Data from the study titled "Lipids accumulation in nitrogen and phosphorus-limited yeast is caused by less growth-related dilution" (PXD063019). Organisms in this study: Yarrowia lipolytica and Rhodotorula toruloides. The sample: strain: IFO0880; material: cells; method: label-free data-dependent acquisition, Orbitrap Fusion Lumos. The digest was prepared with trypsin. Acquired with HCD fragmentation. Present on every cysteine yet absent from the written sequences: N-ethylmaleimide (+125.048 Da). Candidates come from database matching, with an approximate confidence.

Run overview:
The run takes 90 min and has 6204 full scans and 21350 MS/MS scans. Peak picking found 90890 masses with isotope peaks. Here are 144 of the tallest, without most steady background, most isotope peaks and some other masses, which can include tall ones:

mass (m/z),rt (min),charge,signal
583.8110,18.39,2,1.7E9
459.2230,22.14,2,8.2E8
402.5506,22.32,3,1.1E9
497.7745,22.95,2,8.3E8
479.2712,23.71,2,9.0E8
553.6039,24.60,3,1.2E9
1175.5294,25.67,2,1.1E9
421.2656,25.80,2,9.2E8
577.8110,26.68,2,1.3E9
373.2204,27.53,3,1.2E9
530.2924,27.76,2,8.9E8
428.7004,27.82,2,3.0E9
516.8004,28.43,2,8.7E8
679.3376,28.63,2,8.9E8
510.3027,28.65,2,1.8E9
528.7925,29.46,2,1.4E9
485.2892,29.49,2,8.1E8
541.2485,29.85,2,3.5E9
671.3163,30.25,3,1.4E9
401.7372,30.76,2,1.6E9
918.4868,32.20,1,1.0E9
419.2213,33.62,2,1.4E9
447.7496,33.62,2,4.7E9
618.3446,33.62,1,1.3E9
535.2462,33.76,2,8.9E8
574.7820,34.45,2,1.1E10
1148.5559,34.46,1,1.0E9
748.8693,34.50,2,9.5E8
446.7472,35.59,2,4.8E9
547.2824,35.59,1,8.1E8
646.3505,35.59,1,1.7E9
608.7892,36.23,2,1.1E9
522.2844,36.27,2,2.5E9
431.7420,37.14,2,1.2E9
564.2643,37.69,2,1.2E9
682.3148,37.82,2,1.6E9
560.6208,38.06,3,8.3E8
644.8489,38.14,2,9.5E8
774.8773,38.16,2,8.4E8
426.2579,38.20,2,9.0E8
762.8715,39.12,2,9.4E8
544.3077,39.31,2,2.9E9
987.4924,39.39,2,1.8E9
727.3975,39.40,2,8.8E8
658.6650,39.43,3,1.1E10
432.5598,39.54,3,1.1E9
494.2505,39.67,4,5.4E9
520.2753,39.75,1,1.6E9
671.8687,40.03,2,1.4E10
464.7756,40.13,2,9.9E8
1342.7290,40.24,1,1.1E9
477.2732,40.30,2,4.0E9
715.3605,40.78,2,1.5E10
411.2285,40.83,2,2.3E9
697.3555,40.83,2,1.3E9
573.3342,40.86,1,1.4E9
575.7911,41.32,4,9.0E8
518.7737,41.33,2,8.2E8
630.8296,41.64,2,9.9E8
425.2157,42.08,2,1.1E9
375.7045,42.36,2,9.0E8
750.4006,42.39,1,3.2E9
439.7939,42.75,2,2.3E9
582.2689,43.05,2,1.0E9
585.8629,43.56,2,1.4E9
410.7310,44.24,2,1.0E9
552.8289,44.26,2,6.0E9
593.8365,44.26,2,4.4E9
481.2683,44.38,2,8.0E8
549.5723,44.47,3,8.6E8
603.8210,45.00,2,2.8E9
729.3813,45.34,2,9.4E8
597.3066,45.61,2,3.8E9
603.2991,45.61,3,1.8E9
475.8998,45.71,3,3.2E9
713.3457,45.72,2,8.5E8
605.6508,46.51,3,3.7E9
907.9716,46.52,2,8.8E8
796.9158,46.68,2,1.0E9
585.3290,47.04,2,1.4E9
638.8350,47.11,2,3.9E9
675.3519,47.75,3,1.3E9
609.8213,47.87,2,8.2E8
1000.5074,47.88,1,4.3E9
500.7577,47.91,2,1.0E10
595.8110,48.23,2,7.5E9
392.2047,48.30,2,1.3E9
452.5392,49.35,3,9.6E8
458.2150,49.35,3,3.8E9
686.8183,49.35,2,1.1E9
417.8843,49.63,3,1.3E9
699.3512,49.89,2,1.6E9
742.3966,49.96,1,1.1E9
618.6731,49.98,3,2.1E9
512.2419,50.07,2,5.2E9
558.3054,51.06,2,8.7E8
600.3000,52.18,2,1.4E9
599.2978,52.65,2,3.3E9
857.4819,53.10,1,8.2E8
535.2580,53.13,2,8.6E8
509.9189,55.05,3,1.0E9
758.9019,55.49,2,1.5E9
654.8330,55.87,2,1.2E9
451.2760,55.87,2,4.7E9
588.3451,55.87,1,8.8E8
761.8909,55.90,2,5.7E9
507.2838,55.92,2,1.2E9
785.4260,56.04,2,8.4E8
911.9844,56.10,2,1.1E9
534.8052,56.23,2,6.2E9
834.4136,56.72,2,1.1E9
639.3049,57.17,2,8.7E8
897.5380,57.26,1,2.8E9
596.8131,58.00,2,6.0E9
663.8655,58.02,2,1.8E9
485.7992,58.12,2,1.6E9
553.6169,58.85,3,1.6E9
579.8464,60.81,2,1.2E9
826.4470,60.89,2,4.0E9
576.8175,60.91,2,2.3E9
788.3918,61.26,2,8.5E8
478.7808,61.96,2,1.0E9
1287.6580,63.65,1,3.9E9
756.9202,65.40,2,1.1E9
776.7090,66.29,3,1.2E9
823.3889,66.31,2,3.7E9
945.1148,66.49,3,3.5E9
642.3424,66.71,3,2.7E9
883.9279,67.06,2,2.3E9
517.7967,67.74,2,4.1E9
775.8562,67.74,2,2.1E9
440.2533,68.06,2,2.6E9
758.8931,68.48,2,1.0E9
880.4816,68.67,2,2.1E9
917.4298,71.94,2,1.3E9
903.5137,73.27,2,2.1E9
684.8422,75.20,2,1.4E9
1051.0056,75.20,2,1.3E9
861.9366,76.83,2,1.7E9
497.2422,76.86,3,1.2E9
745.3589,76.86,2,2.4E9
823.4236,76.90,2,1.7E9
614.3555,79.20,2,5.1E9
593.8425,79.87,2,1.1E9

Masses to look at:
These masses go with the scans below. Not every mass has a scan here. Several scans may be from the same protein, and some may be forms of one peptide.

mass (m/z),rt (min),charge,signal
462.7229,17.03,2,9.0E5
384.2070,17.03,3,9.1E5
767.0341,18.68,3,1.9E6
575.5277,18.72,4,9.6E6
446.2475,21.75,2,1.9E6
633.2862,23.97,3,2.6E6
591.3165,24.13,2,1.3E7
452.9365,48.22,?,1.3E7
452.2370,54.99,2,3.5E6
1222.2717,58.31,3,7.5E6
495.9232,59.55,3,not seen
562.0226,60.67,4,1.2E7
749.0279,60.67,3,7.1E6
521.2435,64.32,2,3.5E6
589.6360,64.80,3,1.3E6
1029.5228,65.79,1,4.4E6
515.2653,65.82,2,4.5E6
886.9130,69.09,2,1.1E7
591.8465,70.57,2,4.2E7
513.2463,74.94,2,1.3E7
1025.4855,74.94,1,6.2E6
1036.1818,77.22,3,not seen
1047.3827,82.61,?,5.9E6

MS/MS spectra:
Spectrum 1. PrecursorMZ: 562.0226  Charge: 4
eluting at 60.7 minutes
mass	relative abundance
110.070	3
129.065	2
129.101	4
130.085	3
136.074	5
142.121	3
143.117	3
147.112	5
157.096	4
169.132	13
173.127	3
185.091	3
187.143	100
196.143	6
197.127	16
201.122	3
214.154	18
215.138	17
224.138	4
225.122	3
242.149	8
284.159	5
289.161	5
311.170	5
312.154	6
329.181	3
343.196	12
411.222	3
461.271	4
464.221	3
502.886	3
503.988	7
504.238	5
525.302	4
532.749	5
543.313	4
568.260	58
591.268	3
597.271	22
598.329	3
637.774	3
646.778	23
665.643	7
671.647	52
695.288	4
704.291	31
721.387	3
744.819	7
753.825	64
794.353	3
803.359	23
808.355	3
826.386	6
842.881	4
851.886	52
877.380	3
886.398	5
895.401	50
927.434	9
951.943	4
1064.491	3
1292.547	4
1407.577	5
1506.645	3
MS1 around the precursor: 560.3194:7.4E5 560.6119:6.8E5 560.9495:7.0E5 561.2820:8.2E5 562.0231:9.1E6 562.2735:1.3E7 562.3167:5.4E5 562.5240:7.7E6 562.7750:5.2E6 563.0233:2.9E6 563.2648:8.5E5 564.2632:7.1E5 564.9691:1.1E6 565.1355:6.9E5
Peak labels:
- 147.112: y1
- 461.271: y5
- 598.329: y6
- 826.386: y7
- 927.434: y8
- 464.221: y8^2
- 1064.491: y9
- 532.749: y9^2
- 1292.547: y10
- 646.778: y10^2
- 1407.577: y11
- 704.291: y11^2
- 1506.645: y12
- 753.825: y12^2
- 502.886: y12^3
- 803.359: y13^2
- 851.886: y14^2
- 568.260: y14^3
- 895.401: y15^2
- 597.271: y15^3
- 951.943: y16^2
- 215.138: b2
- 343.196: b3
- 543.313: b5
- 129.101: y1-H2O
- 130.085: y1-NH3
- 637.774: y10-H2O^2
- 695.288: y11-H2O^2
- 744.819: y12-H2O^2
- 794.353: y13-H2O^2
- 842.881: y14-H2O^2
- 886.398: y15-H2O^2
- 197.127: b2-H2O
- 525.302: b5-H2O
- 187.143: a2
- 157.096: internal SP-CO
- 173.127: internal IS-CO
- 185.091: internal SP
- 201.122: internal IS
- 214.154: internal IQ-CO
- 242.149: internal IQ
- 284.159: internal SPV
- 311.170: internal QIS-H2O
- 329.181: internal QIS
- 411.222: internal PVVD
- 110.070: Imm-H
Candidates, best first:
- TIQISPVVDCHTCHGSGLK | very strong
Protein: DnaJ homolog 1, mitochondrial (Rt10032_c07g3392, A0A511KHG6)

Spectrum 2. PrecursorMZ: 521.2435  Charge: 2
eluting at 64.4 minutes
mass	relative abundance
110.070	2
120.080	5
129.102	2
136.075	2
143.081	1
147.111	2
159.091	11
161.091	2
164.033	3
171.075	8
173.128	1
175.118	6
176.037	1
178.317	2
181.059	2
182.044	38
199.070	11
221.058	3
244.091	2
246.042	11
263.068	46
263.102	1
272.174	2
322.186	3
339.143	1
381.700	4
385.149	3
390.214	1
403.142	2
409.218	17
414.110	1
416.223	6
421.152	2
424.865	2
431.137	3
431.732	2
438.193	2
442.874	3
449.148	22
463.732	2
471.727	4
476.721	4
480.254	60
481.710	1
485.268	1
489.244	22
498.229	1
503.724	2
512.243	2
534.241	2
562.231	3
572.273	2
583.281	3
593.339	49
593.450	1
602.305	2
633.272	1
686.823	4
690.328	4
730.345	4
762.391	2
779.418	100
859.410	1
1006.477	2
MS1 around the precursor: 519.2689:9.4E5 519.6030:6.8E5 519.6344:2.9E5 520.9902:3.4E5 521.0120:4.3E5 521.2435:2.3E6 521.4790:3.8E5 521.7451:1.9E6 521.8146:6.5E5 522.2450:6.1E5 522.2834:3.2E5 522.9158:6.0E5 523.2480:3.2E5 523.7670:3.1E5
Peak labels:
- 175.118: y1
- 322.186: y2
- 409.218: y3
- 480.254: y4
- 593.339: y5
- 779.418: y6
- 390.214: y6^2
- 463.732: y7^2
- 263.068: b2
- 449.148: b3
- 562.231: b4
- 633.272: b5
- 762.391: y6-NH3
- 381.700: y6-NH3^2
- 431.732: y7-CH4SO^2
- 199.070: b2-CH4SO
- 385.149: b3-CH4SO
- 431.137: b3-H2O
- 421.152: a3
- 489.244: prec-CH4SO^2
- 512.243: prec-H2O^2
- 120.080: Imm-F
- 159.091: Imm-W
Candidates, best first:
- DM[Oxidation]WLASFR | very strong
Protein: BY PROTMAP: gi|342319412|gb|EGU11361.1| Glycosyltransferase family 69 protein [Rhodotorula glutinis ATCC 204091] (FGENESH: predicted gene_8.444, A0A0K3CIE2)

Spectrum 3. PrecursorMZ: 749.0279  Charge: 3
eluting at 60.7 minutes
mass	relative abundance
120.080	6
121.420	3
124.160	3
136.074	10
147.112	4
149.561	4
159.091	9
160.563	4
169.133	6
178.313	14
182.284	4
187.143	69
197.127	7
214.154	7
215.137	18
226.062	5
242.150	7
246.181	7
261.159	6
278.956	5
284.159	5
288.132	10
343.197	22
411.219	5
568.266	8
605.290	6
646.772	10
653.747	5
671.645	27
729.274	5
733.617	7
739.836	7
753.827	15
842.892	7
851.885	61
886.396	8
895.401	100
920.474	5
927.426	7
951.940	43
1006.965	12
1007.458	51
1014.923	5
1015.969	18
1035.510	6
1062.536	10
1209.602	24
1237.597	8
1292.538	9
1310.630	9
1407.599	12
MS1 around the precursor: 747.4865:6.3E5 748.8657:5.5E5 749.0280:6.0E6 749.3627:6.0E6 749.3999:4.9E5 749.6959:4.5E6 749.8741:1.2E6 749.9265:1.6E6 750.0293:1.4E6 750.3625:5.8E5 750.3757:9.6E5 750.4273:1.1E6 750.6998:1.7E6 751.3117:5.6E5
The same neutral mass as scan 1, in a different charge state and at about the same time. The peaks in common include that scan's y8, y10, y10^2, y11, y12^2, y14^2, y15^2 and y16^2.
Peak labels:
- 147.112: y1
- 927.426: y8
- 1292.538: y10
- 646.772: y10^2
- 1407.599: y11
- 753.827: y12^2
- 851.885: y14^2
- 895.401: y15^2
- 951.940: y16^2
- 1015.969: y17^2
- 215.137: b2
- 343.197: b3
- 842.892: y14-H2O^2
- 886.396: y15-H2O^2
- 1006.965: y17-H2O^2
- 1007.458: y17-NH3^2
- 197.127: b2-H2O
- 187.143: a2
- 214.154: internal IQ-CO
- 242.150: internal IQ
- 284.159: internal SPV
- 411.219: internal PVVD
Candidates, best first:
- TIQISPVVDCHTCHGSGLK | very strong
Protein: DnaJ homolog 1, mitochondrial (Rt10032_c07g3392, A0A511KHG6)

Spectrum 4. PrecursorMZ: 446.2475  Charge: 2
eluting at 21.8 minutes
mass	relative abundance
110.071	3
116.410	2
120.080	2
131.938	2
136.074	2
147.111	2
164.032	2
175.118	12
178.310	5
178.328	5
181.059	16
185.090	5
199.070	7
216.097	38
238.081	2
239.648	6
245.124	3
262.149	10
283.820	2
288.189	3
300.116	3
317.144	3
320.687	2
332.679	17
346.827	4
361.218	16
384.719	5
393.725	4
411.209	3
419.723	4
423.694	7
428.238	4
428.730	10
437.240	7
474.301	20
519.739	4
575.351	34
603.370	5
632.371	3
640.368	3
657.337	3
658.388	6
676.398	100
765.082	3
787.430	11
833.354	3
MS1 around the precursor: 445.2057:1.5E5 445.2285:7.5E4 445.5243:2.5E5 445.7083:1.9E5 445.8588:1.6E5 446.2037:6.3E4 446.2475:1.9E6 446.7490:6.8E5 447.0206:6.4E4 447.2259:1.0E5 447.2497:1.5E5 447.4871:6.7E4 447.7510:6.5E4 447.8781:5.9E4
Peak labels:
- 175.118: y1
- 262.149: y2
- 361.218: y3
- 474.301: y4
- 575.351: y5
- 676.398: y6
- 216.097: b2
- 317.144: b3
- 245.124: y2-NH3
- 658.388: y6-H2O
- 787.430: y7-NH3
- 393.725: y7-H2O^2
- 199.070: b2-NH3
- 300.116: b3-NH3
- 437.240: prec-H2O^2
Candidates, best first:
- SQTTLVSR | very strong
Protein: MFS polyamine transporter (Rt10032_c11g4461, A0A511KLS5)

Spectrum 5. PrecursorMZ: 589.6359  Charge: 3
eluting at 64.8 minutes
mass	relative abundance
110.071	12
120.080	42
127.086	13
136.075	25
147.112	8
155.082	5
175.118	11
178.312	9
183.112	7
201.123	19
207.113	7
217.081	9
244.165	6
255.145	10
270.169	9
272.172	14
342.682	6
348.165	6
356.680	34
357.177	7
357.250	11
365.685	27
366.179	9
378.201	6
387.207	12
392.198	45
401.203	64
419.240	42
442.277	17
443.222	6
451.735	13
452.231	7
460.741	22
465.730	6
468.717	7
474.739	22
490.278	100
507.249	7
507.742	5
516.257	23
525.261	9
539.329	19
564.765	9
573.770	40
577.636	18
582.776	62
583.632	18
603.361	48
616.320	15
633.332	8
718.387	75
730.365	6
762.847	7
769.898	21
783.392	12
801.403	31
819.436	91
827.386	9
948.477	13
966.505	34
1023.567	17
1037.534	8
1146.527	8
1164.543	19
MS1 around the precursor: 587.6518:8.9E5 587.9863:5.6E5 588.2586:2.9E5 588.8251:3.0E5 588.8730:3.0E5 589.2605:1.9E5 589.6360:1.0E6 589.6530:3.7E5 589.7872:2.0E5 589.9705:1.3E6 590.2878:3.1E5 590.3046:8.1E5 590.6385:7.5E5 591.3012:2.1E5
Peak labels:
- 175.118: y1
- 272.172: y2
- 419.240: y3
- 490.278: y4
- 603.361: y5
- 718.387: y6
- 819.436: y7
- 966.505: y8
- 1037.534: y9
- 769.898: y13^2
- 366.179: b3
- 616.320: b5
- 730.365: b6
- 365.685: b6^2
- 801.403: b7
- 401.203: b7^2
- 948.477: b8
- 474.739: b8^2
- 525.261: b9^2
- 1164.543: b10
- 582.776: b10^2
- 255.145: y2-NH3
- 348.165: b3-H2O
- 356.680: b6-H2O^2
- 783.392: b7-H2O
- 392.198: b7-H2O^2
- 465.730: b8-H2O^2
- 516.257: b9-H2O^2
- 1146.527: b10-H2O
- 573.770: b10-H2O^2
- 201.123: a2
- 583.632: prec-H2O^3
- 217.081: internal TD
- 110.071: Imm-H
- 120.080: Imm-F
Candidates, best first:
- EVHLHNAFTDIAFPR | very strong
Protein: Glycerol-3-phosphate dehydrogenase (FGENESH: predicted gene_14.256, A0A0K3CQV9)

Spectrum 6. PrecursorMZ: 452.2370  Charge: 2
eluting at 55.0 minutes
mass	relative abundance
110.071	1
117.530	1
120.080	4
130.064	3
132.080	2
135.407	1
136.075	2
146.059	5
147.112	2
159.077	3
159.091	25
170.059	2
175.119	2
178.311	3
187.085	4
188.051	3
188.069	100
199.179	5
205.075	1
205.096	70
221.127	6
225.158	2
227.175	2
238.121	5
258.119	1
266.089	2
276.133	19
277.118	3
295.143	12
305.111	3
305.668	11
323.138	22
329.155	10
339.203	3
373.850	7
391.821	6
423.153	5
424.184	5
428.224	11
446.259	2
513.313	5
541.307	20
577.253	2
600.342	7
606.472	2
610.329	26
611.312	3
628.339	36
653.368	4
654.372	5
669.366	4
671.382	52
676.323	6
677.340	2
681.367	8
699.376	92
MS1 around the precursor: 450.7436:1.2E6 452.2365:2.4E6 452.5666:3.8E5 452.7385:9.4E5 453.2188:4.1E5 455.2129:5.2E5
Peak labels:
- 205.096: y1
- 276.133: y2
- 329.155: b3
- 428.224: b4
- 541.307: b5
- 628.339: b6
- 699.376: b7
- 187.085: y1-H2O
- 610.329: b6-H2O
- 611.312: b6-NH3
- 305.668: b6-H2O^2
- 681.367: b7-H2O
- 513.313: a5
- 600.342: a6
- 671.382: a7
- 159.077: internal SA
- 159.091: Imm-W
Candidates, best first:
- RGDVLSAW | very strong
Protein: Glycerol-3-phosphate dehydrogenase (FGENESH: predicted gene_14.256, A0A0K3CQV9)

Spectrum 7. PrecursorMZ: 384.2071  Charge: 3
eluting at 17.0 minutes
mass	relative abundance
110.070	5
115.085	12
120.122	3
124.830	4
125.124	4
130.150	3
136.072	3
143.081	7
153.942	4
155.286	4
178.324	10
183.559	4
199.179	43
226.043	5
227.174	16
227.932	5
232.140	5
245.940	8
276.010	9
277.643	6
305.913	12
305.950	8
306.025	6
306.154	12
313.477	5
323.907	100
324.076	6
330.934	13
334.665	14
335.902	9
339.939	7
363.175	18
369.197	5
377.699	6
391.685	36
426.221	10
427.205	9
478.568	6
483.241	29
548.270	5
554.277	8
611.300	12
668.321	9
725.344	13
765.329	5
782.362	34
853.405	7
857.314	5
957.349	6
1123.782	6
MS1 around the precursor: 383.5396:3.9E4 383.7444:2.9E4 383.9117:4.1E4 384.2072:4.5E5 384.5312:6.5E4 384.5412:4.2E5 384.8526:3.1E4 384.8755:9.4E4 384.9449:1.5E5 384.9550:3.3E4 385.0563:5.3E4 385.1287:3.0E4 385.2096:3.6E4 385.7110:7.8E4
Peak labels:
- 232.140: y2
- 369.197: y3
- 426.221: y4
- 483.241: y5
- 554.277: y6
- 277.643: y6^2
- 611.300: y7
- 306.154: y7^2
- 668.321: y8
- 334.665: y8^2
- 725.344: y9
- 363.175: y9^2
- 782.362: y10
- 391.685: y10^2
- 853.405: y11
- 427.205: y11^2
- 227.174: b2
- 765.329: y10-NH3
- 199.179: a2
- 115.085: internal AA-CO
- 143.081: internal AA
- 110.070: Imm-H
Candidates, best first:
- LLAAGGGGAGGHGR | very strong
Protein: BY PROTMAP: gi|647401139|emb|CDR47172.1| RHTO0S14e00188g1_1 [Rhodosporidium toruloides] (FGENESH: predicted gene_2.506, A0A0K3CE67)

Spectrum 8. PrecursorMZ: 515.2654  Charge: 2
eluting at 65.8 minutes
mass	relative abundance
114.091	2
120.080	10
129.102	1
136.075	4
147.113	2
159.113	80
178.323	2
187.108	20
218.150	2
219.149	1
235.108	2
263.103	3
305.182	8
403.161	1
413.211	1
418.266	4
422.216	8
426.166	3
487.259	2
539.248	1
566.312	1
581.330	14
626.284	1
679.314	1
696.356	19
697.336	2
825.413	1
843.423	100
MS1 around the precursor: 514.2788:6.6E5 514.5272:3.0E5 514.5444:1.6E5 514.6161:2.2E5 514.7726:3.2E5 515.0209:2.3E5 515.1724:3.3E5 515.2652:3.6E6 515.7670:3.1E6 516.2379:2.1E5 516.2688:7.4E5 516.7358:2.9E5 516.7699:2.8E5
Peak labels:
- 147.113: y1
- 218.150: y2
- 305.182: y3
- 418.266: y4
- 581.330: y5
- 696.356: y6
- 843.423: y7
- 422.216: y7^2
- 187.108: b2
- 129.102: y1-H2O
- 825.413: y7-H2O
- 413.211: y7-H2O^2
- 159.113: a2
- 235.108: internal FD-CO
- 263.103: internal FD
- 426.166: internal FDY
- 539.248: internal FDYL
- 120.080: Imm-F
- 136.075: Imm-Y
Candidates, best first:
- SVFDYLSAK | very strong
Protein: BY PROTMAP: gi|472587304|gb|EMS24803.1| G-patch and DUF1604 domain containing protein [Rhodosporidium toruloides NP11] gi|647401231|emb|CDR47326.1| RHTO0S14e02190g1_1 [Rhodosporidium toruloides] (FGENESH: predicted gene_2.591, A0A0K3CED7)

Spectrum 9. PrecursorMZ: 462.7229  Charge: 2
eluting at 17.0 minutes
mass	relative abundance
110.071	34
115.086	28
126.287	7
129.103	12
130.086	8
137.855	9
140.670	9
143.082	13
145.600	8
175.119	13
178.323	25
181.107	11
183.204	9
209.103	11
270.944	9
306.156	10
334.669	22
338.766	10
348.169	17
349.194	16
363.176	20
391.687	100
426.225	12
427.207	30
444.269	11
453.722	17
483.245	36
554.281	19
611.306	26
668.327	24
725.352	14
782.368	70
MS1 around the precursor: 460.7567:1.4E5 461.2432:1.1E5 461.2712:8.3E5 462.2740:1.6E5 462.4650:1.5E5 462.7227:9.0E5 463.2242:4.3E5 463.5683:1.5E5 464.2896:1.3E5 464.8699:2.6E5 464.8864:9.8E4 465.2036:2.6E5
Compared with scan 7, this peptide measures about 226.17 Da lighter. The two peak together, so the shorter may have broken off the longer in the ion source. Recurring here: scan 7's y7^2, y8, y8^2, y9, y9^2, y10, y10^2 and y11^2.
Peak labels:
- 175.119: y1
- 426.225: y4
- 483.245: y5
- 554.281: y6
- 611.306: y7
- 306.156: y7^2
- 668.327: y8
- 334.669: y8^2
- 725.352: y9
- 363.176: y9^2
- 782.368: y10
- 391.687: y10^2
- 427.207: y11^2
- 143.082: b2
- 115.086: a2
- 453.722: prec-H2O^2
- 110.071: Imm-H
Candidates, best first:
- AAGGGGAGGHGR | very strong
Protein: BY PROTMAP: gi|647401139|emb|CDR47172.1| RHTO0S14e00188g1_1 [Rhodosporidium toruloides] (FGENESH: predicted gene_2.506, A0A0K3CE67)

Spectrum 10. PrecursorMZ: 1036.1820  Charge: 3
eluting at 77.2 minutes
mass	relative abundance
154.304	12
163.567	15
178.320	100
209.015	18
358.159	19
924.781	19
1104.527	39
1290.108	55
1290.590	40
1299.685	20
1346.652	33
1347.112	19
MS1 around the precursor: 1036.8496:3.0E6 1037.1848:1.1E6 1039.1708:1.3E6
Peak labels:
- 1299.685: y11
- 1104.527: y21^2
- 1290.108: y25^2
- 1346.652: y26^2
Candidates, best first:
- ISTLLGAENGSSAGPTDVHPDLLSSQICAK | weak
Protein: separase (AAT19DRAFT_12174, A0A2T0AFF9), if the peptide is right

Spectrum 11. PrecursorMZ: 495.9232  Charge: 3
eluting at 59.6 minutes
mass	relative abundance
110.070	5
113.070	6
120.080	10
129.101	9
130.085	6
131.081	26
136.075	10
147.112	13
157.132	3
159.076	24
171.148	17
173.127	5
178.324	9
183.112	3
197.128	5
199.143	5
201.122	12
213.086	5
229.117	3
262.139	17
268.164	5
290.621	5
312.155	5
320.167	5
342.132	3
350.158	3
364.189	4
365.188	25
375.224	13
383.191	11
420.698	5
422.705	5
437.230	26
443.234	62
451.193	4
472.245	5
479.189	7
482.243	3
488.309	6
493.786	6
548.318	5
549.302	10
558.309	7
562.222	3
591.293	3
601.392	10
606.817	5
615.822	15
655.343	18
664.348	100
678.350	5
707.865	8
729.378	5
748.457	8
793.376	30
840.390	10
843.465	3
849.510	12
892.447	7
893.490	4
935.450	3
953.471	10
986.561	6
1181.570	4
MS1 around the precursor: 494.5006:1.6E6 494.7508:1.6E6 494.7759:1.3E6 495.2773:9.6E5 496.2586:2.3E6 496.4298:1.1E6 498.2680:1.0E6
Peak labels:
- 147.112: y1
- 262.139: y2
- 375.224: y3
- 488.309: y4
- 601.392: y5
- 748.457: y6
- 849.510: y7
- 986.561: y8
- 493.786: y8^2
- 558.309: y9^2
- 615.822: y10^2
- 664.348: y11^2
- 443.234: y11^3
- 707.865: y12^2
- 472.245: y12^3
- 159.076: b2
- 129.101: y1-H2O
- 130.085: y1-NH3
- 549.302: y9-H2O^2
- 606.817: y10-H2O^2
- 655.343: y11-H2O^2
- 131.081: a2
- 201.122: internal LD-CO
- 213.086: internal PD
- 229.117: internal LD
- 342.132: internal PDE
- 479.189: internal PDEH
- 110.070: Imm-H
- 120.080: Imm-F
Candidates, best first:
- ASPDEHTFLILDK | very strong
Protein: separase (AAT19DRAFT_12174, A0A2T0AFF9)

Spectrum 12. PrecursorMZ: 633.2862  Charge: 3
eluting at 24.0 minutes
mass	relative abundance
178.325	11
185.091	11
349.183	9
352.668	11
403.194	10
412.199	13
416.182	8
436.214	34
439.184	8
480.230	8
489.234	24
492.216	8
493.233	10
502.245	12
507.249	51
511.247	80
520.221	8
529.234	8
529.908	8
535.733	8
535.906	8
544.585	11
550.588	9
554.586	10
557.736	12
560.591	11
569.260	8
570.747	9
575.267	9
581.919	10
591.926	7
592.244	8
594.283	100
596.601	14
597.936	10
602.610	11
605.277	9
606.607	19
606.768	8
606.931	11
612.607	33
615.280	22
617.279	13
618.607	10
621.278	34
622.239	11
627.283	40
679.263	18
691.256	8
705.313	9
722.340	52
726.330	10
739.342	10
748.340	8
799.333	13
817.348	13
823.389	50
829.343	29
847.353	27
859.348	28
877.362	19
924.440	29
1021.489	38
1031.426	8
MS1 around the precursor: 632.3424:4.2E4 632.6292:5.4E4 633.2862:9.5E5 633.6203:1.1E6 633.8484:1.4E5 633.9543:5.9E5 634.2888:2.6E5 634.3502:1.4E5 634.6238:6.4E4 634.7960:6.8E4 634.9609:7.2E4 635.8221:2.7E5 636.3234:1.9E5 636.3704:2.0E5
Peak labels: no assignments
Candidates, best first: not identified

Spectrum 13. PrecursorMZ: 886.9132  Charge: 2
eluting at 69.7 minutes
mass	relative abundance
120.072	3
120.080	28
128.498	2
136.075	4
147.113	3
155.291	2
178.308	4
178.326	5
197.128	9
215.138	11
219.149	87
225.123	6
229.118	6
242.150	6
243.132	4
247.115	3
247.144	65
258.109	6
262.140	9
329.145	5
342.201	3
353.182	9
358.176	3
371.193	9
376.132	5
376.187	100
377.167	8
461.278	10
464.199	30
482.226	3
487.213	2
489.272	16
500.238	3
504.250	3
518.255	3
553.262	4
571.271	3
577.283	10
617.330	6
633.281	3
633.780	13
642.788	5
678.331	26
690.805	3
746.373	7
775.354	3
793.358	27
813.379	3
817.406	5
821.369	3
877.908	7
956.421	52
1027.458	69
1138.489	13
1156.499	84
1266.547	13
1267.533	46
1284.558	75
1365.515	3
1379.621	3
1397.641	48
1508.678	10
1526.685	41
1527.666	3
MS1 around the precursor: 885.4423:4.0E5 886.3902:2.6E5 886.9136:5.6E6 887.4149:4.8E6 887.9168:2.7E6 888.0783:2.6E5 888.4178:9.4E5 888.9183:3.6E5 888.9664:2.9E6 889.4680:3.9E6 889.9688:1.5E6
Peak labels:
- 147.113: y1
- 262.140: y2
- 377.167: y3
- 464.199: y4
- 577.283: y5
- 678.331: y6
- 793.358: y7
- 956.421: y8
- 1027.458: y9
- 1156.499: y10
- 1284.558: y11
- 642.788: y11^2
- 1397.641: y12
- 1526.685: y13
- 813.379: y14^2
- 247.144: b2
- 376.187: b3
- 489.272: b4
- 617.330: b5
- 746.373: b6
- 817.406: b7
- 775.354: y7-H2O
- 1138.489: y10-H2O
- 1266.547: y11-H2O
- 1267.533: y11-NH3
- 633.780: y11-H2O^2
- 690.805: y12-NH3^2
- 1508.678: y13-H2O
- 358.176: b3-H2O
- 219.149: a2
- 461.278: a4
- 877.908: prec-H2O^2
- 197.128: internal TL-H2O
- 215.138: internal TL
- 225.123: internal EI-H2O
- 229.118: internal VE
- 242.150: internal IQ
- 243.132: internal EI
- 258.109: internal QE
- 329.145: internal QEA
- 342.201: internal VEI
- 353.182: internal EIQ-H2O
- 371.193: internal EIQ
- 500.238: internal EIQE
- 120.080: Imm-F
- 136.075: Imm-Y
Candidates, best first:
- FVEIQEAYDTLSDDK | very strong
Protein: DnaJ homolog 1, mitochondrial (Rt10032_c07g3392, A0A511KHG6)

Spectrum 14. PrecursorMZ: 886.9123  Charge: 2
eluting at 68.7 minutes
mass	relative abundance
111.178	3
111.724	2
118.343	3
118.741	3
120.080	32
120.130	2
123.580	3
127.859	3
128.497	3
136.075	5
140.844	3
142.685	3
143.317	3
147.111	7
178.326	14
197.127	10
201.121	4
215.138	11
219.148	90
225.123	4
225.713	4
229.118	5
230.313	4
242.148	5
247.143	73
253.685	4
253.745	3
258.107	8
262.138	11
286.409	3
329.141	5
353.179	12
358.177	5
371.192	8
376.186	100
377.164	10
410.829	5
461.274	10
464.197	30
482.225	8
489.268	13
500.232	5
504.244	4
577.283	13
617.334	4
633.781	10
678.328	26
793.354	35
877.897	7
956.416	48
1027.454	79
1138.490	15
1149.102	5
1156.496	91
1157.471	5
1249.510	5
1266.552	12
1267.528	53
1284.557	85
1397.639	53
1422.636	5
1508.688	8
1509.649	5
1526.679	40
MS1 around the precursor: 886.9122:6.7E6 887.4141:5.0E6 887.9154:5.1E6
Same precursor as scan 13. Recurring here: scan 13's y6, y7, y8, y9, y10, y11, y12 and y13.
Peak labels:
- 147.111: y1
- 262.138: y2
- 377.164: y3
- 464.197: y4
- 577.283: y5
- 678.328: y6
- 793.354: y7
- 956.416: y8
- 1027.454: y9
- 1156.496: y10
- 1284.557: y11
- 1397.639: y12
- 1526.679: y13
- 247.143: b2
- 376.186: b3
- 489.268: b4
- 1138.490: y10-H2O
- 1266.552: y11-H2O
- 1267.528: y11-NH3
- 633.781: y11-H2O^2
- 1509.649: y13-NH3
- 358.177: b3-H2O
- 219.148: a2
- 461.274: a4
- 197.127: internal TL-H2O
- 201.121: internal LS
- 215.138: internal TL
- 229.118: internal VE
- 242.148: internal IQ
- 258.107: internal QE
- 353.179: internal EIQ-H2O
- 371.192: internal EIQ
- 500.232: internal EIQE
- 120.080: Imm-F
- 136.075: Imm-Y
Candidates, best first:
- FVEIQEAYDTLSDDK | very strong
Protein: DnaJ homolog 1, mitochondrial (Rt10032_c07g3392, A0A511KHG6)

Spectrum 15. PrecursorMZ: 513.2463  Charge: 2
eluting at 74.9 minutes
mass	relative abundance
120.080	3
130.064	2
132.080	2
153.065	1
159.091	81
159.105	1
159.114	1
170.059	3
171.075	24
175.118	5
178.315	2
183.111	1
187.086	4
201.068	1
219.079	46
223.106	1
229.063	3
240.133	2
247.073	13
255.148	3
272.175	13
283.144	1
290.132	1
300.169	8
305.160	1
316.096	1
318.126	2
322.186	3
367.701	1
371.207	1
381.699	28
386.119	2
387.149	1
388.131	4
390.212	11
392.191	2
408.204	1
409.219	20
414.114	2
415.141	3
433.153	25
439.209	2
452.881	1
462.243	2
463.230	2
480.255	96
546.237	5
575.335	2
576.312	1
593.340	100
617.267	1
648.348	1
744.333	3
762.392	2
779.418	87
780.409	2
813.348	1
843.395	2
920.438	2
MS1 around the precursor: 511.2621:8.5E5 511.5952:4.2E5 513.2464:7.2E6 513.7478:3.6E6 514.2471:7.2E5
Compared with scan 2, this peptide measures about 15.99 Da lighter. Shared peaks include scan 2's y1, y2, y3, y4, y5, y6 and y6^2. Shifted by that mass: that scan's b2 to 247.073, b3 to 433.153, b4 to 546.237.
Peak labels:
- 175.118: y1
- 322.186: y2
- 409.219: y3
- 480.255: y4
- 593.340: y5
- 779.418: y6
- 390.212: y6^2
- 247.073: b2
- 433.153: b3
- 546.237: b4
- 305.160: y2-NH3
- 392.191: y3-NH3
- 462.243: y4-H2O
- 463.230: y4-NH3
- 576.312: y5-NH3
- 762.392: y6-NH3
- 381.699: y6-NH3^2
- 229.063: b2-H2O
- 415.141: b3-H2O
- 219.079: a2
- 272.175: internal WL-CO
- 290.132: internal MW-CO
- 300.169: internal WL
- 318.126: internal MW
- 371.207: internal WLA
- 120.080: Imm-F
- 159.091: Imm-W
Candidates, best first:
- DMWLASFR | very strong
Protein: BY PROTMAP: gi|342319412|gb|EGU11361.1| Glycosyltransferase family 69 protein [Rhodotorula glutinis ATCC 204091] (FGENESH: predicted gene_8.444, A0A0K3CIE2)

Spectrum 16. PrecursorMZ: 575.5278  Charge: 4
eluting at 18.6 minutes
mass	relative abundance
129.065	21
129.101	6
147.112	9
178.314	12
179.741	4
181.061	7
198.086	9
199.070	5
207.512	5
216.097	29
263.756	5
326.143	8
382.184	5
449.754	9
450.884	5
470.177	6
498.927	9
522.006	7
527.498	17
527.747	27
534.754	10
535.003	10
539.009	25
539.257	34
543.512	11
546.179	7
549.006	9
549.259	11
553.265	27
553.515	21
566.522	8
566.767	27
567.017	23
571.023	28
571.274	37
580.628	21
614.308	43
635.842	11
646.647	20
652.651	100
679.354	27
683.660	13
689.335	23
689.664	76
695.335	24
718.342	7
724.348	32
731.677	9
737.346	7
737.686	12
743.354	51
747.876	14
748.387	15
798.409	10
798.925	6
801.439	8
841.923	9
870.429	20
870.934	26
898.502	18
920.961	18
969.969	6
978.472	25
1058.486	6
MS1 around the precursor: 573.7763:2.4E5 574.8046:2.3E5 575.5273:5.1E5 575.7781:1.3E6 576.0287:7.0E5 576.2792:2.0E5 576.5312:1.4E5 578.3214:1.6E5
Peak labels:
- 147.112: y1
- 801.439: y8
- 898.502: y9
- 449.754: y9^2
- 635.842: y12^2
- 679.354: y13^2
- 747.876: y14^2
- 498.927: y14^3
- 798.409: y15^2
- 841.923: y16^2
- 870.429: y17^2
- 580.628: y17^3
- 920.961: y18^2
- 614.308: y18^3
- 978.472: y19^2
- 652.651: y19^3
- 695.335: y20^3
- 724.348: y21^3
- 543.512: y21^4
- 743.354: y22^3
- 129.065: b2
- 216.097: b3
- 718.342: b22^3
- 129.101: y1-H2O
- 969.969: y19-NH3^2
- 198.086: b3-H2O
- 326.143: b4-H2O
- 571.023: prec-H2O^4
- 571.274: prec-NH3^4
- 870.934: y17^2 13C
Candidates, best first:
- AGSQDTGSTHSSREPPTSQAGIK | very strong
Protein: Glycerol-3-phosphate dehydrogenase (FGENESH: predicted gene_14.256, A0A0K3CQV9)

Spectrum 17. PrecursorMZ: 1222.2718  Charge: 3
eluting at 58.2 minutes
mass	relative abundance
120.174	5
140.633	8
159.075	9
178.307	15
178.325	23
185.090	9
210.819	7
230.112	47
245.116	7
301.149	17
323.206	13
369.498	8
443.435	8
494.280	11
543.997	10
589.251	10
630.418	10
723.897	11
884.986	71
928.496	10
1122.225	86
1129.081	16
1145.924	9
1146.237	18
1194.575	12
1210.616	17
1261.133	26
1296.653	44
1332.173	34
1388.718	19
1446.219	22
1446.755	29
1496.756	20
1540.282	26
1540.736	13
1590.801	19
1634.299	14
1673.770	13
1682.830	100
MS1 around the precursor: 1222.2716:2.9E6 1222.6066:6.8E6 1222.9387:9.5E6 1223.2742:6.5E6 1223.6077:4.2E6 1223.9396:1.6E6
Peak labels:
- 1446.755: y14
- 723.897: y14^2
- 884.986: y17^2
- 928.496: y18^2
- 1129.081: y23^2
- 1210.616: y24^2
- 1261.133: y25^2
- 1296.653: y26^2
- 1332.173: y27^2
- 1388.718: y28^2
- 1446.219: y29^2
- 1496.756: y30^2
- 1540.282: y31^2
- 1590.801: y32^2
- 1634.299: y33^2
- 1682.830: y34^2
- 159.075: b2
- 230.112: b3
- 301.149: b4
- 185.090: internal PS
- 323.206: internal PPK
Candidates, best first:
- SAAAPSTSTDLAATYGDASASPPKPPEPALTPAQQAAR | strong
Protein: BY PROTMAP: gi|472587304|gb|EMS24803.1| G-patch and DUF1604 domain containing protein [Rhodosporidium toruloides NP11] gi|647401231|emb|CDR47326.1| RHTO0S14e02190g1_1 [Rhodosporidium toruloides] (FGENESH: predicted gene_2.591, A0A0K3CED7)

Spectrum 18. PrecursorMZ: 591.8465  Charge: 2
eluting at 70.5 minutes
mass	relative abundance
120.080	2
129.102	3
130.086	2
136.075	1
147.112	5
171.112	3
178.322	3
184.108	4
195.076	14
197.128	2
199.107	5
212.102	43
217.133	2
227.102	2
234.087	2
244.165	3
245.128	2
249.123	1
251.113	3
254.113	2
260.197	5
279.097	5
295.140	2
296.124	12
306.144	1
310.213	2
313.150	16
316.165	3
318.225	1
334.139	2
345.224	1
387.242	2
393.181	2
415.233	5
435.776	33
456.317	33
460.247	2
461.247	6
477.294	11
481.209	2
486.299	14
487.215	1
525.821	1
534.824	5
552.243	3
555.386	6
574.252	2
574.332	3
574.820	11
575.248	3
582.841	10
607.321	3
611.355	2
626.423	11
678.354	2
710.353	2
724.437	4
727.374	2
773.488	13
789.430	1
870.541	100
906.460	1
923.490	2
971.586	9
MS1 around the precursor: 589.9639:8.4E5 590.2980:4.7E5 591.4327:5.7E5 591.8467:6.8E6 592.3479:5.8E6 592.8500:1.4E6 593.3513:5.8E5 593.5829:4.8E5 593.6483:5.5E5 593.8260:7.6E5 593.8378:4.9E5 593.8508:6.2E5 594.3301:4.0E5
Peak labels:
- 147.112: y1
- 260.197: y2
- 456.317: y4
- 555.386: y5
- 626.423: y6
- 773.488: y7
- 870.541: y8
- 435.776: y8^2
- 971.586: y9
- 486.299: y9^2
- 534.824: y10^2
- 212.102: b2
- 313.150: b3
- 727.374: b7
- 923.490: b9
- 129.102: y1-H2O
- 130.086: y1-NH3
- 477.294: y9-H2O^2
- 525.821: y10-H2O^2
- 195.076: b2-NH3
- 295.140: b3-H2O
- 296.124: b3-NH3
- 393.181: b4-NH3
- 710.353: b7-NH3
- 906.460: b9-NH3
- 184.108: a2
- 582.841: prec-H2O^2
- 171.112: internal AV
- 197.128: internal VP
- 199.107: internal PT
- 217.133: internal PF-CO
- 245.128: internal PF
- 310.213: internal PVL
- 316.165: internal PFA
- 415.233: internal PFAV
- 611.355: internal PFAVPV
- 120.080: Imm-F
Candidates, best first:
- NPTPFAVPVLK | very strong
Protein: Glutathione S-transferase, C-terminal-like protein (FGENESH: predicted gene_7.307, A0A0K3CLG9)

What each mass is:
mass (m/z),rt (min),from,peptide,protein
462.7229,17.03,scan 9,AAGGGGAGGHGR,BY PROTMAP: gi|647401139|emb|CDR47172.1| RHTO0S14e00188g1_1 [Rhodosporidium toruloides] (A0A0K3CE67)
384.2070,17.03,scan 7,LLAAGGGGAGGHGR,BY PROTMAP: gi|647401139|emb|CDR47172.1| RHTO0S14e00188g1_1 [Rhodosporidium toruloides] (A0A0K3CE67)
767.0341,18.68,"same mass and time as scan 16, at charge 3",AGSQDTGSTHSSREPPTSQAGIK,Glycerol-3-phosphate dehydrogenase (A0A0K3CQV9)
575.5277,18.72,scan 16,AGSQDTGSTHSSREPPTSQAGIK,Glycerol-3-phosphate dehydrogenase (A0A0K3CQV9)
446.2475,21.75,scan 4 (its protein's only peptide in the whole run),SQTTLVSR,MFS polyamine transporter (A0A511KLS5) (rests on one peptide)
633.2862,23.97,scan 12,unassigned,-
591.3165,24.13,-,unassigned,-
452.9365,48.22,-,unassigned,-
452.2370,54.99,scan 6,RGDVLSAW,Glycerol-3-phosphate dehydrogenase (A0A0K3CQV9)
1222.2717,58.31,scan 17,SAAAPSTSTDLAATYGDASASPPKPPEPALTPAQQAAR,BY PROTMAP: gi|472587304|gb|EMS24803.1| G-patch and DUF1604 domain containing protein [Rhodosporidium toruloides NP11] gi|647401231|emb|CDR47326.1| RHTO0S14e02190g1_1 [Rhodosporidium toruloides] (A0A0K3CED7)
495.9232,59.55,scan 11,ASPDEHTFLILDK,separase (A0A2T0AFF9)
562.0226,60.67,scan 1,TIQISPVVDCHTCHGSGLK,"DnaJ homolog 1, mitochondrial (A0A511KHG6)"
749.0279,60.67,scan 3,TIQISPVVDCHTCHGSGLK,"DnaJ homolog 1, mitochondrial (A0A511KHG6)"
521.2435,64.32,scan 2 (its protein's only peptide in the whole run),DM[Oxidation]WLASFR,BY PROTMAP: gi|342319412|gb|EGU11361.1| Glycosyltransferase family 69 protein [Rhodotorula glutinis ATCC 204091] (A0A0K3CIE2) (rests on one peptide)
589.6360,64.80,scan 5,EVHLHNAFTDIAFPR,Glycerol-3-phosphate dehydrogenase (A0A0K3CQV9)
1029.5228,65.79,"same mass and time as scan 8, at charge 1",SVFDYLSAK,BY PROTMAP: gi|472587304|gb|EMS24803.1| G-patch and DUF1604 domain containing protein [Rhodosporidium toruloides NP11] gi|647401231|emb|CDR47326.1| RHTO0S14e02190g1_1 [Rhodosporidium toruloides] (A0A0K3CED7)
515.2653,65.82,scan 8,SVFDYLSAK,BY PROTMAP: gi|472587304|gb|EMS24803.1| G-patch and DUF1604 domain containing protein [Rhodosporidium toruloides NP11] gi|647401231|emb|CDR47326.1| RHTO0S14e02190g1_1 [Rhodosporidium toruloides] (A0A0K3CED7)
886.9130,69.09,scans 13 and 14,FVEIQEAYDTLSDDK,"DnaJ homolog 1, mitochondrial (A0A511KHG6)"
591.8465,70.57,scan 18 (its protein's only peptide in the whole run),NPTPFAVPVLK,"Glutathione S-transferase, C-terminal-like protein (A0A0K3CLG9) (rests on one peptide)"
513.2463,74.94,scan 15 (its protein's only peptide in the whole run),DMWLASFR,BY PROTMAP: gi|342319412|gb|EGU11361.1| Glycosyltransferase family 69 protein [Rhodotorula glutinis ATCC 204091] (A0A0K3CIE2) (rests on one peptide)
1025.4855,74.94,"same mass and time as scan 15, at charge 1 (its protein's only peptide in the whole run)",DMWLASFR,BY PROTMAP: gi|342319412|gb|EGU11361.1| Glycosyltransferase family 69 protein [Rhodotorula glutinis ATCC 204091] (A0A0K3CIE2) (rests on one peptide)
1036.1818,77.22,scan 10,ISTLLGAENGSSAGPTDVHPDLLSSQICAK (uncertain),"separase (A0A2T0AFF9), if the peptide is right"
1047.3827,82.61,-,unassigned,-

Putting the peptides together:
- Scans 1, 3, 13 and 14: 2 peptides of DnaJ homolog 1, mitochondrial (Rt10032_c07g3392, A0A511KHG6). These scans cover residues 117-131 and 225-243 of its 618 residues.
- Scans 5, 6 and 16: 3 peptides of Glycerol-3-phosphate dehydrogenase (FGENESH: predicted gene_14.256, A0A0K3CQV9). These scans cover residues 64-86, 418-425 and 741-755 of its 1351 residues.
- Scans 7 and 9: 2 peptides of BY PROTMAP: gi|647401139|emb|CDR47172.1| RHTO0S14e00188g1_1 [Rhodosporidium toruloides] (FGENESH: predicted gene_2.506, A0A0K3CE67). These scans cover residues 720-733 of its 1116 residues.
- Scans 8 and 17: 2 peptides of BY PROTMAP: gi|472587304|gb|EMS24803.1| G-patch and DUF1604 domain containing protein [Rhodosporidium toruloides NP11] gi|647401231|emb|CDR47326.1| RHTO0S14e02190g1_1 [Rhodosporidium toruloides] (FGENESH: predicted gene_2.591, A0A0K3CED7). These scans cover residues 424-432 and 585-622 of its 981 residues.